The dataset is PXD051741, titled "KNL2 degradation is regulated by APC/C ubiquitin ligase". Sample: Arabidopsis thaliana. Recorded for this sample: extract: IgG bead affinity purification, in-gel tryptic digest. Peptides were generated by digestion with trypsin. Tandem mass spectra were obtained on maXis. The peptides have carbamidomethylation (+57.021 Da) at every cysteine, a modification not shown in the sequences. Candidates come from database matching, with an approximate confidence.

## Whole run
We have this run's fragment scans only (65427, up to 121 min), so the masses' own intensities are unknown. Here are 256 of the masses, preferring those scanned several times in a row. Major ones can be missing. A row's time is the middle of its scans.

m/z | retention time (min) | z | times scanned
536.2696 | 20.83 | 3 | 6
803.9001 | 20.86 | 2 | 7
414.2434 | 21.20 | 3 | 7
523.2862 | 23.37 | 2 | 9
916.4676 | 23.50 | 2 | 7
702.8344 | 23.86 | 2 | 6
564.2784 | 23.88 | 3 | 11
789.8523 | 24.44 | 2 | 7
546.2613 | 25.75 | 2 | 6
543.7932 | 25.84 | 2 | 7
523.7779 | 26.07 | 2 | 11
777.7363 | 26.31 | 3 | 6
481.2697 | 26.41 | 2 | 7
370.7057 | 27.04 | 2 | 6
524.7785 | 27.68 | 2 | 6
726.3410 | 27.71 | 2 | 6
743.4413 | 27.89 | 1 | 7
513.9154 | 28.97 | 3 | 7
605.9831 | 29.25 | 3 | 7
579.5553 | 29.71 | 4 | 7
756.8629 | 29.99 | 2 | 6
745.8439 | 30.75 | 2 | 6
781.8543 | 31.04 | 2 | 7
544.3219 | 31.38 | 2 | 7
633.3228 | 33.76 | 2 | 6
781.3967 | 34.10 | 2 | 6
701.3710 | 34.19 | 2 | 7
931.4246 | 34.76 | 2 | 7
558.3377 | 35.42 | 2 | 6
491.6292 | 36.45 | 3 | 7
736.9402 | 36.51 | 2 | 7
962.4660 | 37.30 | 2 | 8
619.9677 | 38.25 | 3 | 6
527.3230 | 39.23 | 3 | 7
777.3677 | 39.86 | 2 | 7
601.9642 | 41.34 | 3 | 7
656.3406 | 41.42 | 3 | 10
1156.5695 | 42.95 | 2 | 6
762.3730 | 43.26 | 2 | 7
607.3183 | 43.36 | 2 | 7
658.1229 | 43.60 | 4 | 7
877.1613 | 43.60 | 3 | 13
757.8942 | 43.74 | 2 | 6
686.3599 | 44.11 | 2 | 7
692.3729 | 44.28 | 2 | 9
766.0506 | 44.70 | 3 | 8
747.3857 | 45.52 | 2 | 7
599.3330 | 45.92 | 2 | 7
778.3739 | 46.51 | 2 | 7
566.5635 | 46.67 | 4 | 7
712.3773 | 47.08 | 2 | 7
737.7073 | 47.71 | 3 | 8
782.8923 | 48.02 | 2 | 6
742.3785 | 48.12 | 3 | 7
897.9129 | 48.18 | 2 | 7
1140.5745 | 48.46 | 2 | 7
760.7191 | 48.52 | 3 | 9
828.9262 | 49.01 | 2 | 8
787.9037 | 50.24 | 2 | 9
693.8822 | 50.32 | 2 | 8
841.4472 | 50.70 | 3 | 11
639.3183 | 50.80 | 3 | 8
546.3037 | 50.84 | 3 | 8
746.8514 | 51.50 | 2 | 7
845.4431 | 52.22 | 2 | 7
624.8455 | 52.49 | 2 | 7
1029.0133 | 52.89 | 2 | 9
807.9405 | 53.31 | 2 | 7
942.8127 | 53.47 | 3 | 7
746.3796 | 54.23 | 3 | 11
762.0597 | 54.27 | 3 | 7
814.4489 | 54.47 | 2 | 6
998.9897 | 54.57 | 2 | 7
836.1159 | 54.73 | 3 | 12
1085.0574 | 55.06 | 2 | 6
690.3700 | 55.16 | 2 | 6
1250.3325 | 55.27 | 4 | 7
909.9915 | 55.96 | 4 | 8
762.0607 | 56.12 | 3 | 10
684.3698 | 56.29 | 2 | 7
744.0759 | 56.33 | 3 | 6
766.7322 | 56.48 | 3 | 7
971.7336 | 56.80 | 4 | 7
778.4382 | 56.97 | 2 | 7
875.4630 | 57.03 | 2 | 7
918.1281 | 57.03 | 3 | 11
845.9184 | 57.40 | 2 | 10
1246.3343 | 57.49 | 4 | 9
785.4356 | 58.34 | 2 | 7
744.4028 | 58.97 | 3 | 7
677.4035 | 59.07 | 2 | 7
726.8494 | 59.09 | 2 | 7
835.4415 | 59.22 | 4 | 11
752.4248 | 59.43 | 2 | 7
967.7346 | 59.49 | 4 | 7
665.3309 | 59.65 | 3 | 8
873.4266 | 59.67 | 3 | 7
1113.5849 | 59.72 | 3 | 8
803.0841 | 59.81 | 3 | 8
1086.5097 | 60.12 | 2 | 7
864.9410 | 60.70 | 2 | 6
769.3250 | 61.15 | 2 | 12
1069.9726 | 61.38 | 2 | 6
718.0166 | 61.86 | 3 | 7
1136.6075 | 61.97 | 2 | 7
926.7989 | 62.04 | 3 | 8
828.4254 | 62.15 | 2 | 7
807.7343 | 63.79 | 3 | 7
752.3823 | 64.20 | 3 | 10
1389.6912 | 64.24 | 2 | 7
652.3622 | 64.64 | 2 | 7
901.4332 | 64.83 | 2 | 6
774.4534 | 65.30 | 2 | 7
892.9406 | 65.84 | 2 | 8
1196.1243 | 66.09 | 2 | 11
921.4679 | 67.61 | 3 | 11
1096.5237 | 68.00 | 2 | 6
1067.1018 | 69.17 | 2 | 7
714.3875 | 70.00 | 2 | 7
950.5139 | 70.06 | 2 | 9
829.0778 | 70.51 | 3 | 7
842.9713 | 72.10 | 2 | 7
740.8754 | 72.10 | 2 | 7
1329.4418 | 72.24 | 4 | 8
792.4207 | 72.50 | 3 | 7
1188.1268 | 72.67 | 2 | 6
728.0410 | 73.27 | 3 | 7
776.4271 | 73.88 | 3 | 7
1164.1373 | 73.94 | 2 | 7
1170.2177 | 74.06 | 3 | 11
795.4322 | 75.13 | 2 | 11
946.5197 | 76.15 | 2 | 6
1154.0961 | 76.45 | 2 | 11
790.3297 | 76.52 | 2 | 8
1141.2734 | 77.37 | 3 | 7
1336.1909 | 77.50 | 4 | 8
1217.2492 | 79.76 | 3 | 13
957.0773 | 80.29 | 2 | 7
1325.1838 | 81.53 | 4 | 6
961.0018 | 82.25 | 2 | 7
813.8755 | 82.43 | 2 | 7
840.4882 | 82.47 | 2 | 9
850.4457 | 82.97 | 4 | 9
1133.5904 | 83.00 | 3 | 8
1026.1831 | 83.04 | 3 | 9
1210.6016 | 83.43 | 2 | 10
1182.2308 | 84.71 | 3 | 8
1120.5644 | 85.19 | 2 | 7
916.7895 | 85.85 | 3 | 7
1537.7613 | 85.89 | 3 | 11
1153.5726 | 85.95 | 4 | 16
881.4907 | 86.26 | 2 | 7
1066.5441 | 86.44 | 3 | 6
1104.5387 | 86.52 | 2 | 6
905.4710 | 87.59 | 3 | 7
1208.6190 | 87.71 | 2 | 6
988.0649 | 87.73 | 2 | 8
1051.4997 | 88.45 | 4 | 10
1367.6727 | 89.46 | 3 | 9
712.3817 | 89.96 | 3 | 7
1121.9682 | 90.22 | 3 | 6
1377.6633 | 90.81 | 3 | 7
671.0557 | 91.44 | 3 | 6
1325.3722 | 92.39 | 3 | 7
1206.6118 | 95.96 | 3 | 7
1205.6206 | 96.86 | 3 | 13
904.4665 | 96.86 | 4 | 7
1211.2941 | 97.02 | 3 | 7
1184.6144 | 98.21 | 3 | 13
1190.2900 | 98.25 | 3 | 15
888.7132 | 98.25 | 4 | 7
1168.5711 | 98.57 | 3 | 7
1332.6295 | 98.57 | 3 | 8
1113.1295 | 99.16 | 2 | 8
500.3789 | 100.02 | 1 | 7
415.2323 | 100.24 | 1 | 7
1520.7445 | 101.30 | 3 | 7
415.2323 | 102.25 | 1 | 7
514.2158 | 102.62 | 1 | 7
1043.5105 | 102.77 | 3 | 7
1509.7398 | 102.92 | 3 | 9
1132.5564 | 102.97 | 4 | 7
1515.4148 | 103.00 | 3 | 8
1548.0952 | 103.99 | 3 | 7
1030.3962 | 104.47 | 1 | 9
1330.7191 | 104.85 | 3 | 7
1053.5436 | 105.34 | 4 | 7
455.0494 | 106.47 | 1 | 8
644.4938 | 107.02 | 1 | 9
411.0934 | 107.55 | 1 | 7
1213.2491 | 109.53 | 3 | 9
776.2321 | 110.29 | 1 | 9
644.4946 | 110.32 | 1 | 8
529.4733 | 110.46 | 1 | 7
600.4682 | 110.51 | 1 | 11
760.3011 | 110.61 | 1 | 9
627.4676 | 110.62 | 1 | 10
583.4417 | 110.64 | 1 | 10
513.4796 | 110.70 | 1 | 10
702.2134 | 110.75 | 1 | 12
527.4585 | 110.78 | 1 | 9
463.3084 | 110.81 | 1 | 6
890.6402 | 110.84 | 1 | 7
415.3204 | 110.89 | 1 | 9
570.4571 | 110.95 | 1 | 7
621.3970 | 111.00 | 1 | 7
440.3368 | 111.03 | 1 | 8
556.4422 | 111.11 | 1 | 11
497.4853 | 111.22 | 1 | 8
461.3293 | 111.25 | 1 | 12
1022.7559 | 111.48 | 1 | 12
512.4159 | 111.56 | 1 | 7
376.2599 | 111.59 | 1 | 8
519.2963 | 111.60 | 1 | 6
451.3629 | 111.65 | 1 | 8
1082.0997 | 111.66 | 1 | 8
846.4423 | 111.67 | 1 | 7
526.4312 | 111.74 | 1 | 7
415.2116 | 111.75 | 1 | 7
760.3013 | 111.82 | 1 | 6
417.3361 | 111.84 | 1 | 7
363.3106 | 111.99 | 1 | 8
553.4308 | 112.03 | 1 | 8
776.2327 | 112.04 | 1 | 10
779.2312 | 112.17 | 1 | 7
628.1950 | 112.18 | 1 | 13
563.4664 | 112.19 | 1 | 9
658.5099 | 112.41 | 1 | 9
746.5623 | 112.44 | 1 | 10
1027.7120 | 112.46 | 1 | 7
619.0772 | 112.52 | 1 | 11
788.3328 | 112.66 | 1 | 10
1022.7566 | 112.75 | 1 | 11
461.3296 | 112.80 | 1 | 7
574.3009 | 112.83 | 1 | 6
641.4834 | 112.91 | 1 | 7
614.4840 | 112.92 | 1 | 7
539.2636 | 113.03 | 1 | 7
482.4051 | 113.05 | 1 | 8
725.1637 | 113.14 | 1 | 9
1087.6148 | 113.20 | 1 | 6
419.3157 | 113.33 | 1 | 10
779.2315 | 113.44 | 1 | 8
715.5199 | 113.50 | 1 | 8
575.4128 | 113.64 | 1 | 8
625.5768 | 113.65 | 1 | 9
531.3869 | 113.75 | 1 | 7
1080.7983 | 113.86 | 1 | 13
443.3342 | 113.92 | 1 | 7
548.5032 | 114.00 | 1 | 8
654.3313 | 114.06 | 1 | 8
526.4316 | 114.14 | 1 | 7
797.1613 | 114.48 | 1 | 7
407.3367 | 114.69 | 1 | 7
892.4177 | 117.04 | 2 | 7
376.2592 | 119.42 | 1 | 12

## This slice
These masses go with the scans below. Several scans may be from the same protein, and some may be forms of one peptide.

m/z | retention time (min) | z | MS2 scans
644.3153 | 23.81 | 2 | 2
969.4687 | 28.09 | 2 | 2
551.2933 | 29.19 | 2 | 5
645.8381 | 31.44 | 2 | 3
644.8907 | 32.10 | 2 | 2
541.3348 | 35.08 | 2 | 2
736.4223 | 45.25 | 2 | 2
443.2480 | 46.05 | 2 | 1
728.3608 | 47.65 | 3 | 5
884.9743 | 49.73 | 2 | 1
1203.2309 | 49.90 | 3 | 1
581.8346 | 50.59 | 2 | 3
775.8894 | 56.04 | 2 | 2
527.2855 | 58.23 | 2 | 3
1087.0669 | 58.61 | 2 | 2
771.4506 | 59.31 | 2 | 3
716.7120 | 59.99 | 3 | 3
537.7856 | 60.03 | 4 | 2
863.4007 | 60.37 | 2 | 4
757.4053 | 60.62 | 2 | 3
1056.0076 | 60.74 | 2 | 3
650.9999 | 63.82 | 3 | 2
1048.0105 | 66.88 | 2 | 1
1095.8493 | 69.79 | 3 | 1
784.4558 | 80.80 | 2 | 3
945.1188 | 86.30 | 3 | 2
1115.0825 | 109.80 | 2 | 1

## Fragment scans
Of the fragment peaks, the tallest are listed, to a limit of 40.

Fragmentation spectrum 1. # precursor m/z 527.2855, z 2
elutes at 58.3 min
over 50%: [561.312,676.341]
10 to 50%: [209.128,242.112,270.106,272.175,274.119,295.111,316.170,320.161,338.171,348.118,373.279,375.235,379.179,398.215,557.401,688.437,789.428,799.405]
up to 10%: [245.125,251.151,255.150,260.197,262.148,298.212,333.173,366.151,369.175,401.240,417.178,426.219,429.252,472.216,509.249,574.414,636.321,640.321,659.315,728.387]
Identified fragments: 260.197: y(2), 373.279: y(3), 557.401: y(5), 688.437: y(6), 348.118: b(3)-H2O
Peptide call: DSYMALLLK
Reliability: 0.90
Protein: Uncharacterized protein (AXX17_At5g32580, A0A178UF82)

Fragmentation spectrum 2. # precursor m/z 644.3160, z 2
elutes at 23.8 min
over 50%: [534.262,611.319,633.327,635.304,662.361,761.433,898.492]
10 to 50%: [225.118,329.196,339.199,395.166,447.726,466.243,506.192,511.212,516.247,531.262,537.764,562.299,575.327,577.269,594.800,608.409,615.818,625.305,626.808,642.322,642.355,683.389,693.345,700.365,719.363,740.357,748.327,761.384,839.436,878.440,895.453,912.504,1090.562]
Identified fragments: 329.196: y(3), 575.327: y(5), 662.361: y(6), 761.433: y(7), 898.492: y(8), 635.304: precursor-H2O 2+
Peptide call: QCTHVSFVPGR
Reliability: 0.99
Protein: Uncharacterized protein (AXX17_At5g32580, A0A178UF82)

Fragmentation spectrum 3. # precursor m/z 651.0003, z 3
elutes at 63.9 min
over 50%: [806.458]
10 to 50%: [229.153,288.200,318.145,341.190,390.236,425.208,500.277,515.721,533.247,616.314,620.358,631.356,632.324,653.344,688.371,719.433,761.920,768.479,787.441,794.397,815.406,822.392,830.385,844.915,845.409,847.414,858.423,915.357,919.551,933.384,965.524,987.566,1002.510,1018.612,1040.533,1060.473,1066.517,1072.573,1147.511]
Identified fragments: 620.358: y(6), 719.433: y(7), 806.458: y(8), 919.551: y(9), 1018.612: y(10), 933.384: b(10), 915.357: b(10)-H2O
Peptide call: DASSLSDDAAVLSVTSTLAK
Reliability: 0.90
Protein: Uncharacterized protein (AXX17_At5g32580, A0A178UF82)

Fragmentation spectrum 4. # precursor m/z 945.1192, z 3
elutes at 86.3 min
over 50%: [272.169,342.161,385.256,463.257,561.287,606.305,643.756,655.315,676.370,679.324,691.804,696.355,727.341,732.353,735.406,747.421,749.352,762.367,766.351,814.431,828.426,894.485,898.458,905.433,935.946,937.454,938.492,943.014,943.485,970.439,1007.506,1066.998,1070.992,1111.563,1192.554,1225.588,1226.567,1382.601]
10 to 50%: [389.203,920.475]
Identified fragments: 272.169: y(2), 385.256: y(3), 676.370: y(5), 747.421: y(6), 894.485: y(7), 1225.588: y(10), 1382.601: b(12), 691.804: b(12) 2+, 970.439: b(17) 2+, 1070.992: b(19)-NH3 2+
Peptide call: EYTHGFFSNVAEILDDTFAQYLPR
Reliability: 0.90
Protein: ARM repeat superfamily protein (IMB4, Q8W498)

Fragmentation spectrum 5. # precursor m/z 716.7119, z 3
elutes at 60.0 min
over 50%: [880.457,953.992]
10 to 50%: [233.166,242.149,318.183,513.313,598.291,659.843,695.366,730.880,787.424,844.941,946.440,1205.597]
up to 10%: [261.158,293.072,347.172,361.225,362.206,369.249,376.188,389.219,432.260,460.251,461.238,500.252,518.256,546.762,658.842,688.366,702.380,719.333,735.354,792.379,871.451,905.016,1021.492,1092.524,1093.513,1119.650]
Identified fragments: 461.238: y(4), 598.291: y(5), 735.354: y(6), 792.379: y(7), 1021.492: y(9), 1092.524: y(10), 546.762: y(10) 2+, 1205.597: y(11), 659.843: y(12) 2+, 695.366: y(13) 2+, 730.880: y(14) 2+, 787.424: y(15) 2+, 844.941: y(16) 2+, 880.457: y(17) 2+, 953.992: y(18) 2+, 242.149: b(3), 389.219: b(4), 460.251: b(5), 688.366: b(7), 871.451: y(17)-H2O 2+, 361.225: a(4), 432.260: a(5), 233.166: int. LF-CO, 261.158: int. LF, 369.249: int. LAAL
Peptide call: GALFADLAALLATQGHHDQAK
Reliability: 0.99
Protein: Uncharacterized protein (AXX17_At5g32580, A0A178UF82)

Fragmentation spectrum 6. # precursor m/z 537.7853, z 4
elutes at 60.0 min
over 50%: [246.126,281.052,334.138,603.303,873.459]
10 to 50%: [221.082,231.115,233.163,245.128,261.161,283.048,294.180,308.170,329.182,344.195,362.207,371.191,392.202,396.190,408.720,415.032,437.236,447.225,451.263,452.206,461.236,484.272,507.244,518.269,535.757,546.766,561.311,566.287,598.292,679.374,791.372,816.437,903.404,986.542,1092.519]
The same neutral mass as scan 5, at another charge and at about the same time. Shared peaks include that scan's y(4), y(5), y(10) and y(10) 2+.
Identified fragments: 461.236: y(4), 598.292: y(5), 1092.519: y(10), 546.766: y(10) 2+, 603.303: y(11) 2+, 329.182: y(3)-NH3, 903.404: y(8)-NH3, 452.206: y(8)-NH3 2+, 334.138: int. FAD, 371.191: int. ADLA, 447.225: int. LFAD
Peptide call: GALFADLAALLATQGHHDQAK
Reliability: 0.60
Protein: Uncharacterized protein (AXX17_At5g32580, A0A178UF82), if the peptide is right

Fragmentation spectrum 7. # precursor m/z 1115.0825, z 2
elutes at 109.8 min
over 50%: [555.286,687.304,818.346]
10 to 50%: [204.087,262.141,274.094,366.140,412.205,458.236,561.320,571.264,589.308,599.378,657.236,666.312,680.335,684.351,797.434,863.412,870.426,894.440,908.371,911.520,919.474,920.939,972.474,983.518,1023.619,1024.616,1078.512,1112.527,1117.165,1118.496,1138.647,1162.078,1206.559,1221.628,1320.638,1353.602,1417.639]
Identified fragments: 687.304: y(6), 818.346: y(7), 1078.512: y(9), 1206.559: y(10), 571.264: b(5), 684.351: b(6), 797.434: b(7), 1023.619: b(9)
Peptide call: (+42.01)-AQSLELLLIQFLMPDNDAR
Reliability: 0.90
Protein: ARM repeat superfamily protein (IMB4, Q8W498)

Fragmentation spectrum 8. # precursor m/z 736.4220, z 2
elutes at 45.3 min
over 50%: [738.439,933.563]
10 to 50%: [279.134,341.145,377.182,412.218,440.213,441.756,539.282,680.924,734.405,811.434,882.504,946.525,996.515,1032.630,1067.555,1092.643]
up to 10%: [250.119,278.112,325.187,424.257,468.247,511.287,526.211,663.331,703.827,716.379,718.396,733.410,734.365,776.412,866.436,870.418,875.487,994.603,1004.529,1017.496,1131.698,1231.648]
Identified fragments: 933.563: y(8), 1032.630: y(9), 1131.698: y(10), 341.145: b(3), 440.213: b(4), 539.282: b(5), 412.218: a(4), 511.287: a(5), 325.187: int. PQV, 424.257: int. PQVV
Peptide call: DPQVVPALVQHLR
Reliability: 0.90
Protein: ARM repeat superfamily protein (IMB4, Q8W498)
Further peaks fit a co-eluting peptide: TNWANAPFVASYK (2+), giving 468.247: y(4), 811.434: y(7), 996.515: y(9), 1067.555: y(10)

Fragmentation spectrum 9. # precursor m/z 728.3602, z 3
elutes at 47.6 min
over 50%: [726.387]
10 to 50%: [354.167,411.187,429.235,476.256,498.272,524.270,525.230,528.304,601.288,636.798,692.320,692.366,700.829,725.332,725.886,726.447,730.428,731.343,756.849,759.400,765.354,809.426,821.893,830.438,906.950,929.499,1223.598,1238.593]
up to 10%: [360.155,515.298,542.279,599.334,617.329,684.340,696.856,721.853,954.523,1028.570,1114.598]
Identified fragments: none
Peptide call: unknown

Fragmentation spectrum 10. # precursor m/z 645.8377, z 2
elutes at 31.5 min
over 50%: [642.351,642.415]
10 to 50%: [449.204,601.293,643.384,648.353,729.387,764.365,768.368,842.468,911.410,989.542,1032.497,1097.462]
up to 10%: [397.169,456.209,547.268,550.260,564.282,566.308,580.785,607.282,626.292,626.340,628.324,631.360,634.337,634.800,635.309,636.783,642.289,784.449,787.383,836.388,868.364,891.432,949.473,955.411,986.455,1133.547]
Identified fragments: 601.293: y(5), 729.387: y(6), 842.468: y(7), 989.542: y(8), 449.204: b(4), 550.260: b(10)-NH3 2+
Peptide call: DSVFLKPEEAR
Reliability: 0.90
Protein: Uncharacterized protein (AXX17_At5g32580, A0A178UF82)

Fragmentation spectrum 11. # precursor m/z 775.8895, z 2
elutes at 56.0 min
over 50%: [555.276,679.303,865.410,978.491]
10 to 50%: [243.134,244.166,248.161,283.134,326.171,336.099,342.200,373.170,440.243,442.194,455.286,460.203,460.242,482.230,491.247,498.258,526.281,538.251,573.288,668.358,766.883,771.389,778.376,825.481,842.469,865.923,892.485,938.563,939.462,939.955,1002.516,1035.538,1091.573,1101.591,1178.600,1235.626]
Identified fragments: 248.161: y(2), 491.247: y(4), 679.303: y(6), 778.376: y(7), 865.410: y(8), 978.491: y(9), 1091.573: y(10), 1178.600: y(11), 1235.626: y(12), 373.170: b(4), 460.203: b(5), 573.288: b(6), 442.194: b(5)-H2O, 555.276: b(6)-H2O, 668.358: b(7)-H2O, 766.883: precursor-H2O 2+
Peptide call: SDLGSILSVGMNETK
Reliability: 0.99
Protein: Uncharacterized protein (AXX17_At5g32580, A0A178UF82)

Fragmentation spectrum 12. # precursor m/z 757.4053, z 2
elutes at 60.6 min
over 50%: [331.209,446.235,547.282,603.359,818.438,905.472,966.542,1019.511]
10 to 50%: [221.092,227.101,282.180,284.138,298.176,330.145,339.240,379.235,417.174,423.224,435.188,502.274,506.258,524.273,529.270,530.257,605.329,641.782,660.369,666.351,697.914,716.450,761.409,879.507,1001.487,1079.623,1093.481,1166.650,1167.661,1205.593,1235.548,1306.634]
Identified fragments: 603.359: y(5), 716.450: y(6), 879.507: y(7), 966.542: y(8), 1079.623: y(9), 1166.650: y(10), 435.188: b(4), 330.145: b(3)-H2O, 417.174: b(4)-H2O, 530.257: b(5)-H2O, 282.180: int. PLA
Peptide call: SPYSISYLPLAFR
Reliability: 0.99
Protein: Exocyst complex component SEC5B (SEC5B, F4HWE6)

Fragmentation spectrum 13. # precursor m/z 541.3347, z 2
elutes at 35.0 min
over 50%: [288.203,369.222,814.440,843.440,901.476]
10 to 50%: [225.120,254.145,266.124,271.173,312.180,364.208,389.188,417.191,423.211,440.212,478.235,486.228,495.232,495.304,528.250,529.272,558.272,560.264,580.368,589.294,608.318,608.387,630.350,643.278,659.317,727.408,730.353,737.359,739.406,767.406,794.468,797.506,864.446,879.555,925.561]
Identified fragments: 288.203: y(2), 797.506: y(6), 925.561: y(7), 495.304: b(4), 608.387: b(5), 794.468: b(6), 271.173: y(2)-NH3, 364.208: b(3)-H2O
Peptide call: RQPLIWLR
Reliability: 0.99
Protein: Uncharacterized protein (AXX17_At5g32580, A0A178UF82)

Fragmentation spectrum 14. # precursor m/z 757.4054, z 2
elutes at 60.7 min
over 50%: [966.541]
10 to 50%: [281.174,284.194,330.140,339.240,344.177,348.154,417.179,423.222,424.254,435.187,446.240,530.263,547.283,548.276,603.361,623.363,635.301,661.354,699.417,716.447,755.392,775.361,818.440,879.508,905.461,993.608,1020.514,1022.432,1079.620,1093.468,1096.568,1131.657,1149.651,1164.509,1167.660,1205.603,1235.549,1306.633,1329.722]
The same precursor as scan 12 and at about the same time. Recurring here: that scan's b(4), y(5), y(6), y(7), y(8) and y(9).
Identified fragments: 603.361: y(5), 716.447: y(6), 879.508: y(7), 966.541: y(8), 1079.620: y(9), 1329.722: y(11), 348.154: b(3), 435.187: b(4), 548.276: b(5), 635.301: b(6), 699.417: y(6)-NH3, 330.140: b(3)-H2O, 417.179: b(4)-H2O, 530.263: b(5)-H2O
Peptide call: SPYSISYLPLAFR
Reliability: 0.99
Protein: Exocyst complex component SEC5B (SEC5B, F4HWE6)

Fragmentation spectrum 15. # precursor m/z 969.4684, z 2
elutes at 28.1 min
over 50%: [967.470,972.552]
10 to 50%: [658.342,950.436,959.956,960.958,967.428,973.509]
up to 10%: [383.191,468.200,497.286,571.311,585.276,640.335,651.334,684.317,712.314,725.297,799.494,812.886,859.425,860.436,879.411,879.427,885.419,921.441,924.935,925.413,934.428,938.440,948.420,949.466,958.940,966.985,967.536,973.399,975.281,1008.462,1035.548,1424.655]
Identified fragments: 651.334: y(6), 879.411: y(8), 1008.462: y(9), 1424.655: y(13), 812.886: y(15) 2+, 924.935: y(17)-H2O 2+, 383.191: b(4)-H2O, 960.958: precursor-NH3 2+
Peptide call: AIESISETVENNPGGHQR
Reliability: 0.90
Protein: Exocyst complex component SEC5B (SEC5B, F4HWE6)

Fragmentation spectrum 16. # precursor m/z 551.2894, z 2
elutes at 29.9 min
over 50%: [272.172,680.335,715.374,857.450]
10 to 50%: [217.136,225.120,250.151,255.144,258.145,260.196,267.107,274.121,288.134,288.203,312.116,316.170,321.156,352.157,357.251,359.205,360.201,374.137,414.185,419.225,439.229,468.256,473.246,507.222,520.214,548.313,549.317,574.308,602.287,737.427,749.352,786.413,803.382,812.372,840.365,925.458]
Identified fragments: 272.172: y(2), 359.205: y(3), 473.246: y(4), 602.287: y(5), 715.374: y(6), 786.413: y(7), 857.450: y(8), 316.170: b(3), 255.144: y(2)-NH3, 217.136: a(2), 274.121: int. MAA
Peptide call: LMAALENSPR
Reliability: 0.99
Protein: ARM repeat superfamily protein (IMB4, Q8W498)

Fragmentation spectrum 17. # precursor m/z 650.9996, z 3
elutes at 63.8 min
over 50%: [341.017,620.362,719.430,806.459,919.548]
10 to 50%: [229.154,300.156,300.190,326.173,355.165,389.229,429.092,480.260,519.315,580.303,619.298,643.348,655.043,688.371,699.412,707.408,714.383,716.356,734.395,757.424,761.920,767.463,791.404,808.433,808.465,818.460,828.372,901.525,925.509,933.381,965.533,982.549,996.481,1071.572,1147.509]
The same precursor as scan 3 and at about the same time. Shared peaks include that scan's b(10), y(6), y(7), y(8) and y(9).
Identified fragments: 519.315: y(5), 620.362: y(6), 719.430: y(7), 806.459: y(8), 919.548: y(9), 933.381: b(10), 300.190: int. VLS
Peptide call: DASSLSDDAAVLSVTSTLAK
Reliability: 0.90
Protein: Uncharacterized protein (AXX17_At5g32580, A0A178UF82)

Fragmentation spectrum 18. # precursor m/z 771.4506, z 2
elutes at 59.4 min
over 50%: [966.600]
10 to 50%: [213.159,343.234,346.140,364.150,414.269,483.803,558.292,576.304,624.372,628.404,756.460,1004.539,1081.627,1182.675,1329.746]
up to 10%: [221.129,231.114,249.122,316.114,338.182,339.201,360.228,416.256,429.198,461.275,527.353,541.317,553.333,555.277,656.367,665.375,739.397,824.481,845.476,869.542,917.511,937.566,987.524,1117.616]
Identified fragments: 343.234: y(3), 414.269: y(4), 527.353: y(5), 628.404: y(6), 756.460: y(7), 869.542: y(8), 966.600: y(9), 483.803: y(9) 2+, 1081.627: y(10), 541.317: y(10) 2+, 1182.675: y(11), 1329.746: y(12), 665.375: y(12) 2+, 213.159: b(2), 360.228: b(3), 461.275: b(4), 576.304: b(5), 656.367: y(12)-H2O 2+, 558.292: b(5)-H2O, 221.129: int. FT-CO, 231.114: int. FT-H2O, 249.122: int. FT, 339.201: int. PIQ, 346.140: int. FTD-H2O, 364.150: int. FTD, 553.333: int. PIQTL, 624.372: int. PIQTLA
Peptide call: LVFTDPIQTLAPVK
Reliability: 0.99
Protein: TBCC domain-containing protein 1 (AXX17_At3g52470, A0A178VHF8)

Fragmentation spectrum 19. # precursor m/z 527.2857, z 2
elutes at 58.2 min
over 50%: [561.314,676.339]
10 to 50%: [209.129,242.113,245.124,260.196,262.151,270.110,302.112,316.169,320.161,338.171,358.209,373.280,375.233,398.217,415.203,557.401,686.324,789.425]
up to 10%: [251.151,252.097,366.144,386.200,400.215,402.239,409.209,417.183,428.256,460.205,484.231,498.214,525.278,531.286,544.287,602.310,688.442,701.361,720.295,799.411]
Same precursor as scan 1 and at about the same time. Recurring here: scan 1's y(2), y(3), y(5) and y(6).
Identified fragments: 260.196: y(2), 373.280: y(3), 557.401: y(5), 688.442: y(6)
Peptide call: DSYMALLLK
Reliability: 0.90
Protein: Uncharacterized protein (AXX17_At5g32580, A0A178UF82)

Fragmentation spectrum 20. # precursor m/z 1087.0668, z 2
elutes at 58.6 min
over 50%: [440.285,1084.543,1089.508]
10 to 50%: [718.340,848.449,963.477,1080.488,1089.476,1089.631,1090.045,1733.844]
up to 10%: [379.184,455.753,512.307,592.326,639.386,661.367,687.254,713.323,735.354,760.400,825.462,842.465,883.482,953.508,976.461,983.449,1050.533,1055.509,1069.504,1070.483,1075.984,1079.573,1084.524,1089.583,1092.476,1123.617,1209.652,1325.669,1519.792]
Identified fragments: 440.285: y(4), 639.386: y(7), 825.462: y(8), 953.508: y(9), 1123.617: y(11), 1325.669: y(13), 735.354: b(7), 848.449: b(8), 963.477: b(9), 1733.844: b(17), 718.340: b(7)-NH3, 1089.508: b(11)-H2O
Peptide call: TAATNYLLDSGIQWGAAPPVK
Reliability: 0.90
Protein: Exocyst complex component SEC5B (SEC5B, F4HWE6)

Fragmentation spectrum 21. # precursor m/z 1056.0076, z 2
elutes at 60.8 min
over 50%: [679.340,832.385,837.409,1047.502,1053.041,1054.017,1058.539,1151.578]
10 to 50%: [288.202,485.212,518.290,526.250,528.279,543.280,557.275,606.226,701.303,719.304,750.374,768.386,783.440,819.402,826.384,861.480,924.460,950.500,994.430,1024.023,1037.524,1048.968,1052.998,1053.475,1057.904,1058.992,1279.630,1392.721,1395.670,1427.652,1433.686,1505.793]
Identified fragments: 288.202: y(2), 679.340: y(5), 750.374: y(6), 837.409: y(7), 950.500: y(8), 1037.524: y(9), 1151.578: y(10), 1279.630: y(11), 1392.721: y(12), 1505.793: y(13), 606.226: b(6), 719.304: b(7), 832.385: b(8), 819.402: y(7)-H2O, 701.303: b(7)-H2O, 768.386: b(8)-CH4SO, 1047.502: precursor-NH3 2+
Peptide call: GGM(+15.99)SQEIIQNSLSAFEDIR
Reliability: 0.99
Protein: Uncharacterized protein (AXX17_At5g32580, A0A178UF82)

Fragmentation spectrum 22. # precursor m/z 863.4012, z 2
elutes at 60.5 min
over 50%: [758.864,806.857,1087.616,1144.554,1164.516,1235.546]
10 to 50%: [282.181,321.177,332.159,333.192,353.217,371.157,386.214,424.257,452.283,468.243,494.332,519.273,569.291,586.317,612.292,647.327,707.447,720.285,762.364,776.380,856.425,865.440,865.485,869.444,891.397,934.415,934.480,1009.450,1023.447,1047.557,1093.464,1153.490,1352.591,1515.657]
Identified fragments: 333.192: y(2), 519.273: y(3), 647.327: y(4), 762.364: y(5), 1153.490: y(8), 1352.591: y(10), 1515.657: y(11), 806.857: y(12) 2+
Peptide call: LPYAQEDFDQWWK
Reliability: 0.99
Protein: Uncharacterized protein (AXX17_At5g32580, A0A178UF82)

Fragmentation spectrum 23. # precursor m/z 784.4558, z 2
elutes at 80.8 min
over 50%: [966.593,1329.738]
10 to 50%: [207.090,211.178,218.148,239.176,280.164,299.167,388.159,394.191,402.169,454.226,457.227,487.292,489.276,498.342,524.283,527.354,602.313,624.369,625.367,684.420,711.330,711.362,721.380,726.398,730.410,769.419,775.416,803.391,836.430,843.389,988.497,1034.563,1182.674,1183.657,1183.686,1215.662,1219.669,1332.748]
Identified fragments: 527.354: y(5), 966.593: y(9), 1182.674: y(11), 1329.738: y(12), 239.176: b(2), 487.292: b(4), 602.313: b(5), 211.178: a(2), 454.226: int. DPIQ, 624.369: int. PIQTLA, 1183.686: y(11) iso1
Peptide call: (+26.02)-LVFTDPIQTLAPVK
Reliability: 0.35
Protein: TBCC domain-containing protein 1 (AXX17_At3g52470, A0A178VHF8), if the peptide is right

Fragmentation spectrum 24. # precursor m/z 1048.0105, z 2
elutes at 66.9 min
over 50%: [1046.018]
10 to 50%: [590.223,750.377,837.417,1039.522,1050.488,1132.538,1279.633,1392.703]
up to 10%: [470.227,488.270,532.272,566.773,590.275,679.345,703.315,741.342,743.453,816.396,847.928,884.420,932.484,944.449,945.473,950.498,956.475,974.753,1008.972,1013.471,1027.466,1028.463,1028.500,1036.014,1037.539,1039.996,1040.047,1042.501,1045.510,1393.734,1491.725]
Compared with scan 21, the neutral mass is about 15.99 Da lighter. Recurring here: that scan's y(5), y(6), y(7), y(8), y(9), y(11) and y(12). Shifted by that mass: scan 21's b(6) to 590.223, b(7) to 703.315, b(8) to 816.396.
Identified fragments: 532.272: y(4), 679.345: y(5), 750.377: y(6), 837.417: y(7), 950.498: y(8), 1037.539: y(9), 1279.633: y(11), 1392.703: y(12), 590.223: b(6), 703.315: b(7), 816.396: b(8), 944.449: b(9), 932.484: y(8)-H2O
Peptide call: GGMSQEIIQNSLSAFEDIR
Reliability: 0.99
Protein: Uncharacterized protein (AXX17_At5g32580, A0A178UF82)

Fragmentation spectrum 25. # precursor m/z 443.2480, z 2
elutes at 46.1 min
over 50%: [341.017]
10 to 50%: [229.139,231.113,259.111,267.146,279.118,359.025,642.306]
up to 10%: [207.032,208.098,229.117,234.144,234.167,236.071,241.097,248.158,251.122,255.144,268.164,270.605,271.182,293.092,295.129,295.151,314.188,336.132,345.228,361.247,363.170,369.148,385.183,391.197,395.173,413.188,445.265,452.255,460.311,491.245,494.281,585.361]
Identified fragments: 248.158: y(2), 361.247: y(3), 460.311: y(4), 267.146: a(2)
Peptide call: FFMVLTK
Reliability: 0.55
Protein: ARM repeat superfamily protein (IMB4, Q8W498), if the peptide is right

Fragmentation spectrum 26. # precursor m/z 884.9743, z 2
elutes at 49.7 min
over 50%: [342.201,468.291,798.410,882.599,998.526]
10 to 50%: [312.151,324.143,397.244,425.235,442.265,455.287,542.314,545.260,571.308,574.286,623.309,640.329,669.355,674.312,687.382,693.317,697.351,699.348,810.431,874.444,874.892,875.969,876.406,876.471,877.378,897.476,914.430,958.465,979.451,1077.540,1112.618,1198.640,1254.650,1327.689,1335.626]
Identified fragments: 468.291: y(4), 798.410: y(7), 897.476: y(8), 998.526: y(9), 1198.640: y(11), 1327.689: y(12), 442.265: b(4), 571.308: b(5), 312.151: b(3)-NH3, 425.235: b(4)-NH3, 640.329: b(6)-H2O, 875.969: precursor-H2O 2+, 876.471: precursor-H2O 2+ iso1
Peptide call: QSLIESITVENSPPVR
Reliability: 0.90
Protein: ARM repeat superfamily protein (IMB4, Q8W498)

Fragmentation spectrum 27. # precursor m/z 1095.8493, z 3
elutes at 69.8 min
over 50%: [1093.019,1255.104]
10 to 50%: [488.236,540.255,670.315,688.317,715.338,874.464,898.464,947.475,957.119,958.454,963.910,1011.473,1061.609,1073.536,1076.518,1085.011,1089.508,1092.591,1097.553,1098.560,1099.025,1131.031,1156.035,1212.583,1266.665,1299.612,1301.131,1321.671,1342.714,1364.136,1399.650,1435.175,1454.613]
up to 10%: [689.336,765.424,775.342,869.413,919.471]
Identified fragments: 874.464: y(7), 1156.035: y(19) 2+, 1212.583: y(20) 2+, 1299.612: y(22) 2+, 1364.136: y(23) 2+, 1399.650: y(24) 2+, 1435.175: y(25) 2+, 488.236: b(5), 688.317: b(7), 775.342: b(8), 670.315: b(7)-H2O
Peptide call: SDLTAAESSLCEETLDYENVLAEIEAEKR
Reliability: 0.90
Protein: Uncharacterized protein (AXX17_At5g32580, A0A178UF82)

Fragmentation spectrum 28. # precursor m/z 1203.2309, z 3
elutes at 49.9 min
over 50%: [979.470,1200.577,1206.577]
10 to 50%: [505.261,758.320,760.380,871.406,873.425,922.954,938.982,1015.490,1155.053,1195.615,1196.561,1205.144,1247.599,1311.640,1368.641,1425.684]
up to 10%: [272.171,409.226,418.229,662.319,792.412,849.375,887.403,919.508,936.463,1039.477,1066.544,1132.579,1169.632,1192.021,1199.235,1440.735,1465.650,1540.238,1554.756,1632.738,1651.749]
Identified fragments: 272.171: y(2), 409.226: y(3), 919.508: y(8), 760.380: y(14) 2+, 873.425: y(16) 2+, 979.470: y(18) 2+, 1247.599: y(24) 2+, 1311.640: y(25) 2+, 1425.684: y(27) 2+, 758.320: b(6), 871.406: b(7), 1632.738: b(15)-H2O
Peptide call: (+42.01)-TEEQDLIDQSPPPSAPDPEPNSSTNPNSVIHPR
Reliability: 0.90
Protein: TBCC domain-containing protein 1 (AXX17_At3g52470, A0A178VHF8)

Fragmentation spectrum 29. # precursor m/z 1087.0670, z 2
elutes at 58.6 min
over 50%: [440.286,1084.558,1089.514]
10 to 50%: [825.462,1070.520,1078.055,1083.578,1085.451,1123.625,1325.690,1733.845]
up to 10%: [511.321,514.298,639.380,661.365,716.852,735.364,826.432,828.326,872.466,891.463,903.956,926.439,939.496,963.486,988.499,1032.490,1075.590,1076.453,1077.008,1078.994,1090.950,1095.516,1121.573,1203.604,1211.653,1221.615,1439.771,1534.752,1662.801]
Same precursor as scan 20 and at about the same time. The peaks in common include that scan's b(7), b(9), b(17), y(4), y(7), y(8), y(11) and y(13).
Identified fragments: 440.286: y(4), 511.321: y(5), 639.380: y(7), 825.462: y(8), 1123.625: y(11), 1325.690: y(13), 735.364: b(7), 963.486: b(9), 1534.752: b(14), 1662.801: b(16), 1733.845: b(17), 1032.490: b(10)-H2O, 1089.514: b(11)-H2O, 1203.604: b(12)-NH3, 1078.055: precursor-H2O 2+
Peptide call: TAATNYLLDSGIQWGAAPPVK
Reliability: 0.90
Protein: Exocyst complex component SEC5B (SEC5B, F4HWE6)

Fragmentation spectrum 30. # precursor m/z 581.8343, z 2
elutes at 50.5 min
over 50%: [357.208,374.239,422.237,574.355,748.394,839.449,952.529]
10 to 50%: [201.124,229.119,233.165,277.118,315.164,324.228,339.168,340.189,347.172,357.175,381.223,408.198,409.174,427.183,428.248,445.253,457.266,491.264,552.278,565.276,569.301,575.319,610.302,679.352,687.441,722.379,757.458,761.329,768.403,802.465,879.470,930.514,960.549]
Identified fragments: 422.237: y(3), 569.301: y(4), 768.403: y(6), 839.449: y(7), 952.529: y(8), 324.228: b(3), 552.278: y(4)-NH3
Peptide call: PLLAAQFFQK
Reliability: 0.99
Protein: Uncharacterized protein (AXX17_At5g32580, A0A178UF82)

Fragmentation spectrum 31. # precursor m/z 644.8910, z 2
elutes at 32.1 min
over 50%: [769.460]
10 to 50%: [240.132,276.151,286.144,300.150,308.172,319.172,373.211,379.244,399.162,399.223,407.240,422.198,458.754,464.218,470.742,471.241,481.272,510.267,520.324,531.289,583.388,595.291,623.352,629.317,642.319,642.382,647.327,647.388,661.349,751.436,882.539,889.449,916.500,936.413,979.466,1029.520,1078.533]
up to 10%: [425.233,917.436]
Identified fragments: 769.460: y(7), 882.539: y(8), 407.240: b(4), 520.324: b(5), 916.500: b(9), 458.754: b(9) 2+, 379.244: a(4), 308.172: int. GHI, 510.267: int. PANNL, 623.352: int. PANNLL
Peptide call: LVGHIPANNLLK
Reliability: 0.90
Protein: Uncharacterized protein (AXX17_At5g32580, A0A178UF82)

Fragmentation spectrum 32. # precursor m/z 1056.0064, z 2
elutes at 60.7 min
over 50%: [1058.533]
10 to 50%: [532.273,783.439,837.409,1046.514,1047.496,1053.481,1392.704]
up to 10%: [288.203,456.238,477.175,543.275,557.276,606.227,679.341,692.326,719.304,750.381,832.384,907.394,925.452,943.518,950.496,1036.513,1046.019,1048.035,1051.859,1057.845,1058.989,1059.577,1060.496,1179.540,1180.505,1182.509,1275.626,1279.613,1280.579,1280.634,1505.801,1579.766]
Same precursor as scan 21 and at about the same time. The peaks in common include that scan's y(2), y(5), y(6), y(7), y(8), y(11), y(12) and y(13).
Identified fragments: 288.203: y(2), 532.273: y(4), 679.341: y(5), 750.381: y(6), 837.409: y(7), 950.496: y(8), 1279.613: y(11), 1392.704: y(12), 1505.801: y(13), 925.452: y(16) 2+, 477.175: b(5), 606.227: b(6), 719.304: b(7), 832.384: b(8), 1579.766: b(15), 1047.496: precursor-NH3 2+
Peptide call: GGM(+15.99)SQEIIQNSLSAFEDIR
Reliability: 0.99
Protein: Uncharacterized protein (AXX17_At5g32580, A0A178UF82)

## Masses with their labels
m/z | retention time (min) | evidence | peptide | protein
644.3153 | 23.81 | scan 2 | QCTHVSFVPGR | Uncharacterized protein (A0A178UF82)
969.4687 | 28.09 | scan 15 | AIESISETVENNPGGHQR | SEC5B
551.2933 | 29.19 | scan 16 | LMAALENSPR | IMB4
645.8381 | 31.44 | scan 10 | DSVFLKPEEAR | Uncharacterized protein (A0A178UF82)
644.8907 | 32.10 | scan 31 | LVGHIPANNLLK | Uncharacterized protein (A0A178UF82)
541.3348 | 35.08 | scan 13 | RQPLIWLR | Uncharacterized protein (A0A178UF82)
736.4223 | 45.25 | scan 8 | DPQVVPALVQHLR | IMB4
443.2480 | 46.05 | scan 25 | FFMVLTK (uncertain) | IMB4, if the peptide is right
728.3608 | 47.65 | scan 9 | unlabelled | -
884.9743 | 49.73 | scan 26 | QSLIESITVENSPPVR | IMB4
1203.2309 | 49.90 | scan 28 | (+42.01)-TEEQDLIDQSPPPSAPDPEPNSSTNPNSVIHPR | TBCC domain-containing protein 1 (A0A178VHF8)
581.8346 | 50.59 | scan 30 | PLLAAQFFQK | Uncharacterized protein (A0A178UF82)
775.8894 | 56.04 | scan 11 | SDLGSILSVGMNETK | Uncharacterized protein (A0A178UF82)
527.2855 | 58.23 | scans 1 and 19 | DSYMALLLK | Uncharacterized protein (A0A178UF82)
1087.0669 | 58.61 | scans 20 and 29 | TAATNYLLDSGIQWGAAPPVK | SEC5B
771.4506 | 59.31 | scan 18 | LVFTDPIQTLAPVK | TBCC domain-containing protein 1 (A0A178VHF8)
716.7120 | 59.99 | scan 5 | GALFADLAALLATQGHHDQAK | Uncharacterized protein (A0A178UF82)
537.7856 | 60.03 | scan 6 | GALFADLAALLATQGHHDQAK (uncertain) | Uncharacterized protein (A0A178UF82), if the peptide is right
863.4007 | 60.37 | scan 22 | LPYAQEDFDQWWK | Uncharacterized protein (A0A178UF82)
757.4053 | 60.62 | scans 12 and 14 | SPYSISYLPLAFR | SEC5B
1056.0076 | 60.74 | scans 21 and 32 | GGM(+15.99)SQEIIQNSLSAFEDIR | Uncharacterized protein (A0A178UF82)
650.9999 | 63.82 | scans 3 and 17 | DASSLSDDAAVLSVTSTLAK | Uncharacterized protein (A0A178UF82)
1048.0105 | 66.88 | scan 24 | GGMSQEIIQNSLSAFEDIR | Uncharacterized protein (A0A178UF82)
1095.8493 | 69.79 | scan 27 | SDLTAAESSLCEETLDYENVLAEIEAEKR | Uncharacterized protein (A0A178UF82)
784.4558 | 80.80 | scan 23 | (+26.02)-LVFTDPIQTLAPVK (only a guess) | TBCC domain-containing protein 1 (A0A178VHF8), if the peptide is right
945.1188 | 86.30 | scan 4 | EYTHGFFSNVAEILDDTFAQYLPR | IMB4
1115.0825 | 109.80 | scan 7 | (+42.01)-AQSLELLLIQFLMPDNDAR | IMB4

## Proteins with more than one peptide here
- Scans 1, 2, 3, 5, 10, 11, 13, 17, 19, 21, 22, 24, 27, 30, 31 and 32: 12 peptides of Uncharacterized protein (AXX17_At5g32580, A0A178UF82). These scans cover residues 14-33, 233-261, 264-275, 323-331, 427-436, 443-450, 534-548, 569-587, 669-681, 700-731 and 770-780 of its 786 residues. Scan 6 may belong here too.
- Scans 4, 7, 8, 16 and 26: 5 peptides of ARM repeat superfamily protein (IMB4, Q8W498). These scans cover residues 2-20, 33-45, 81-96, 465-474 and 564-587 of its 1048 residues. Scan 25 may belong here too.
- Scans 12, 14, 15, 20 and 29: 3 peptides of Exocyst complex component SEC5B (SEC5B, F4HWE6). These scans cover residues 682-694, 858-878 and 978-995 of its 1090 residues.
- Scans 18 and 28: 2 peptides of TBCC domain-containing protein 1 (AXX17_At3g52470, A0A178VHF8). These scans cover residues 2-34 and 48-61 of its 880 residues. Scan 23 may belong here too.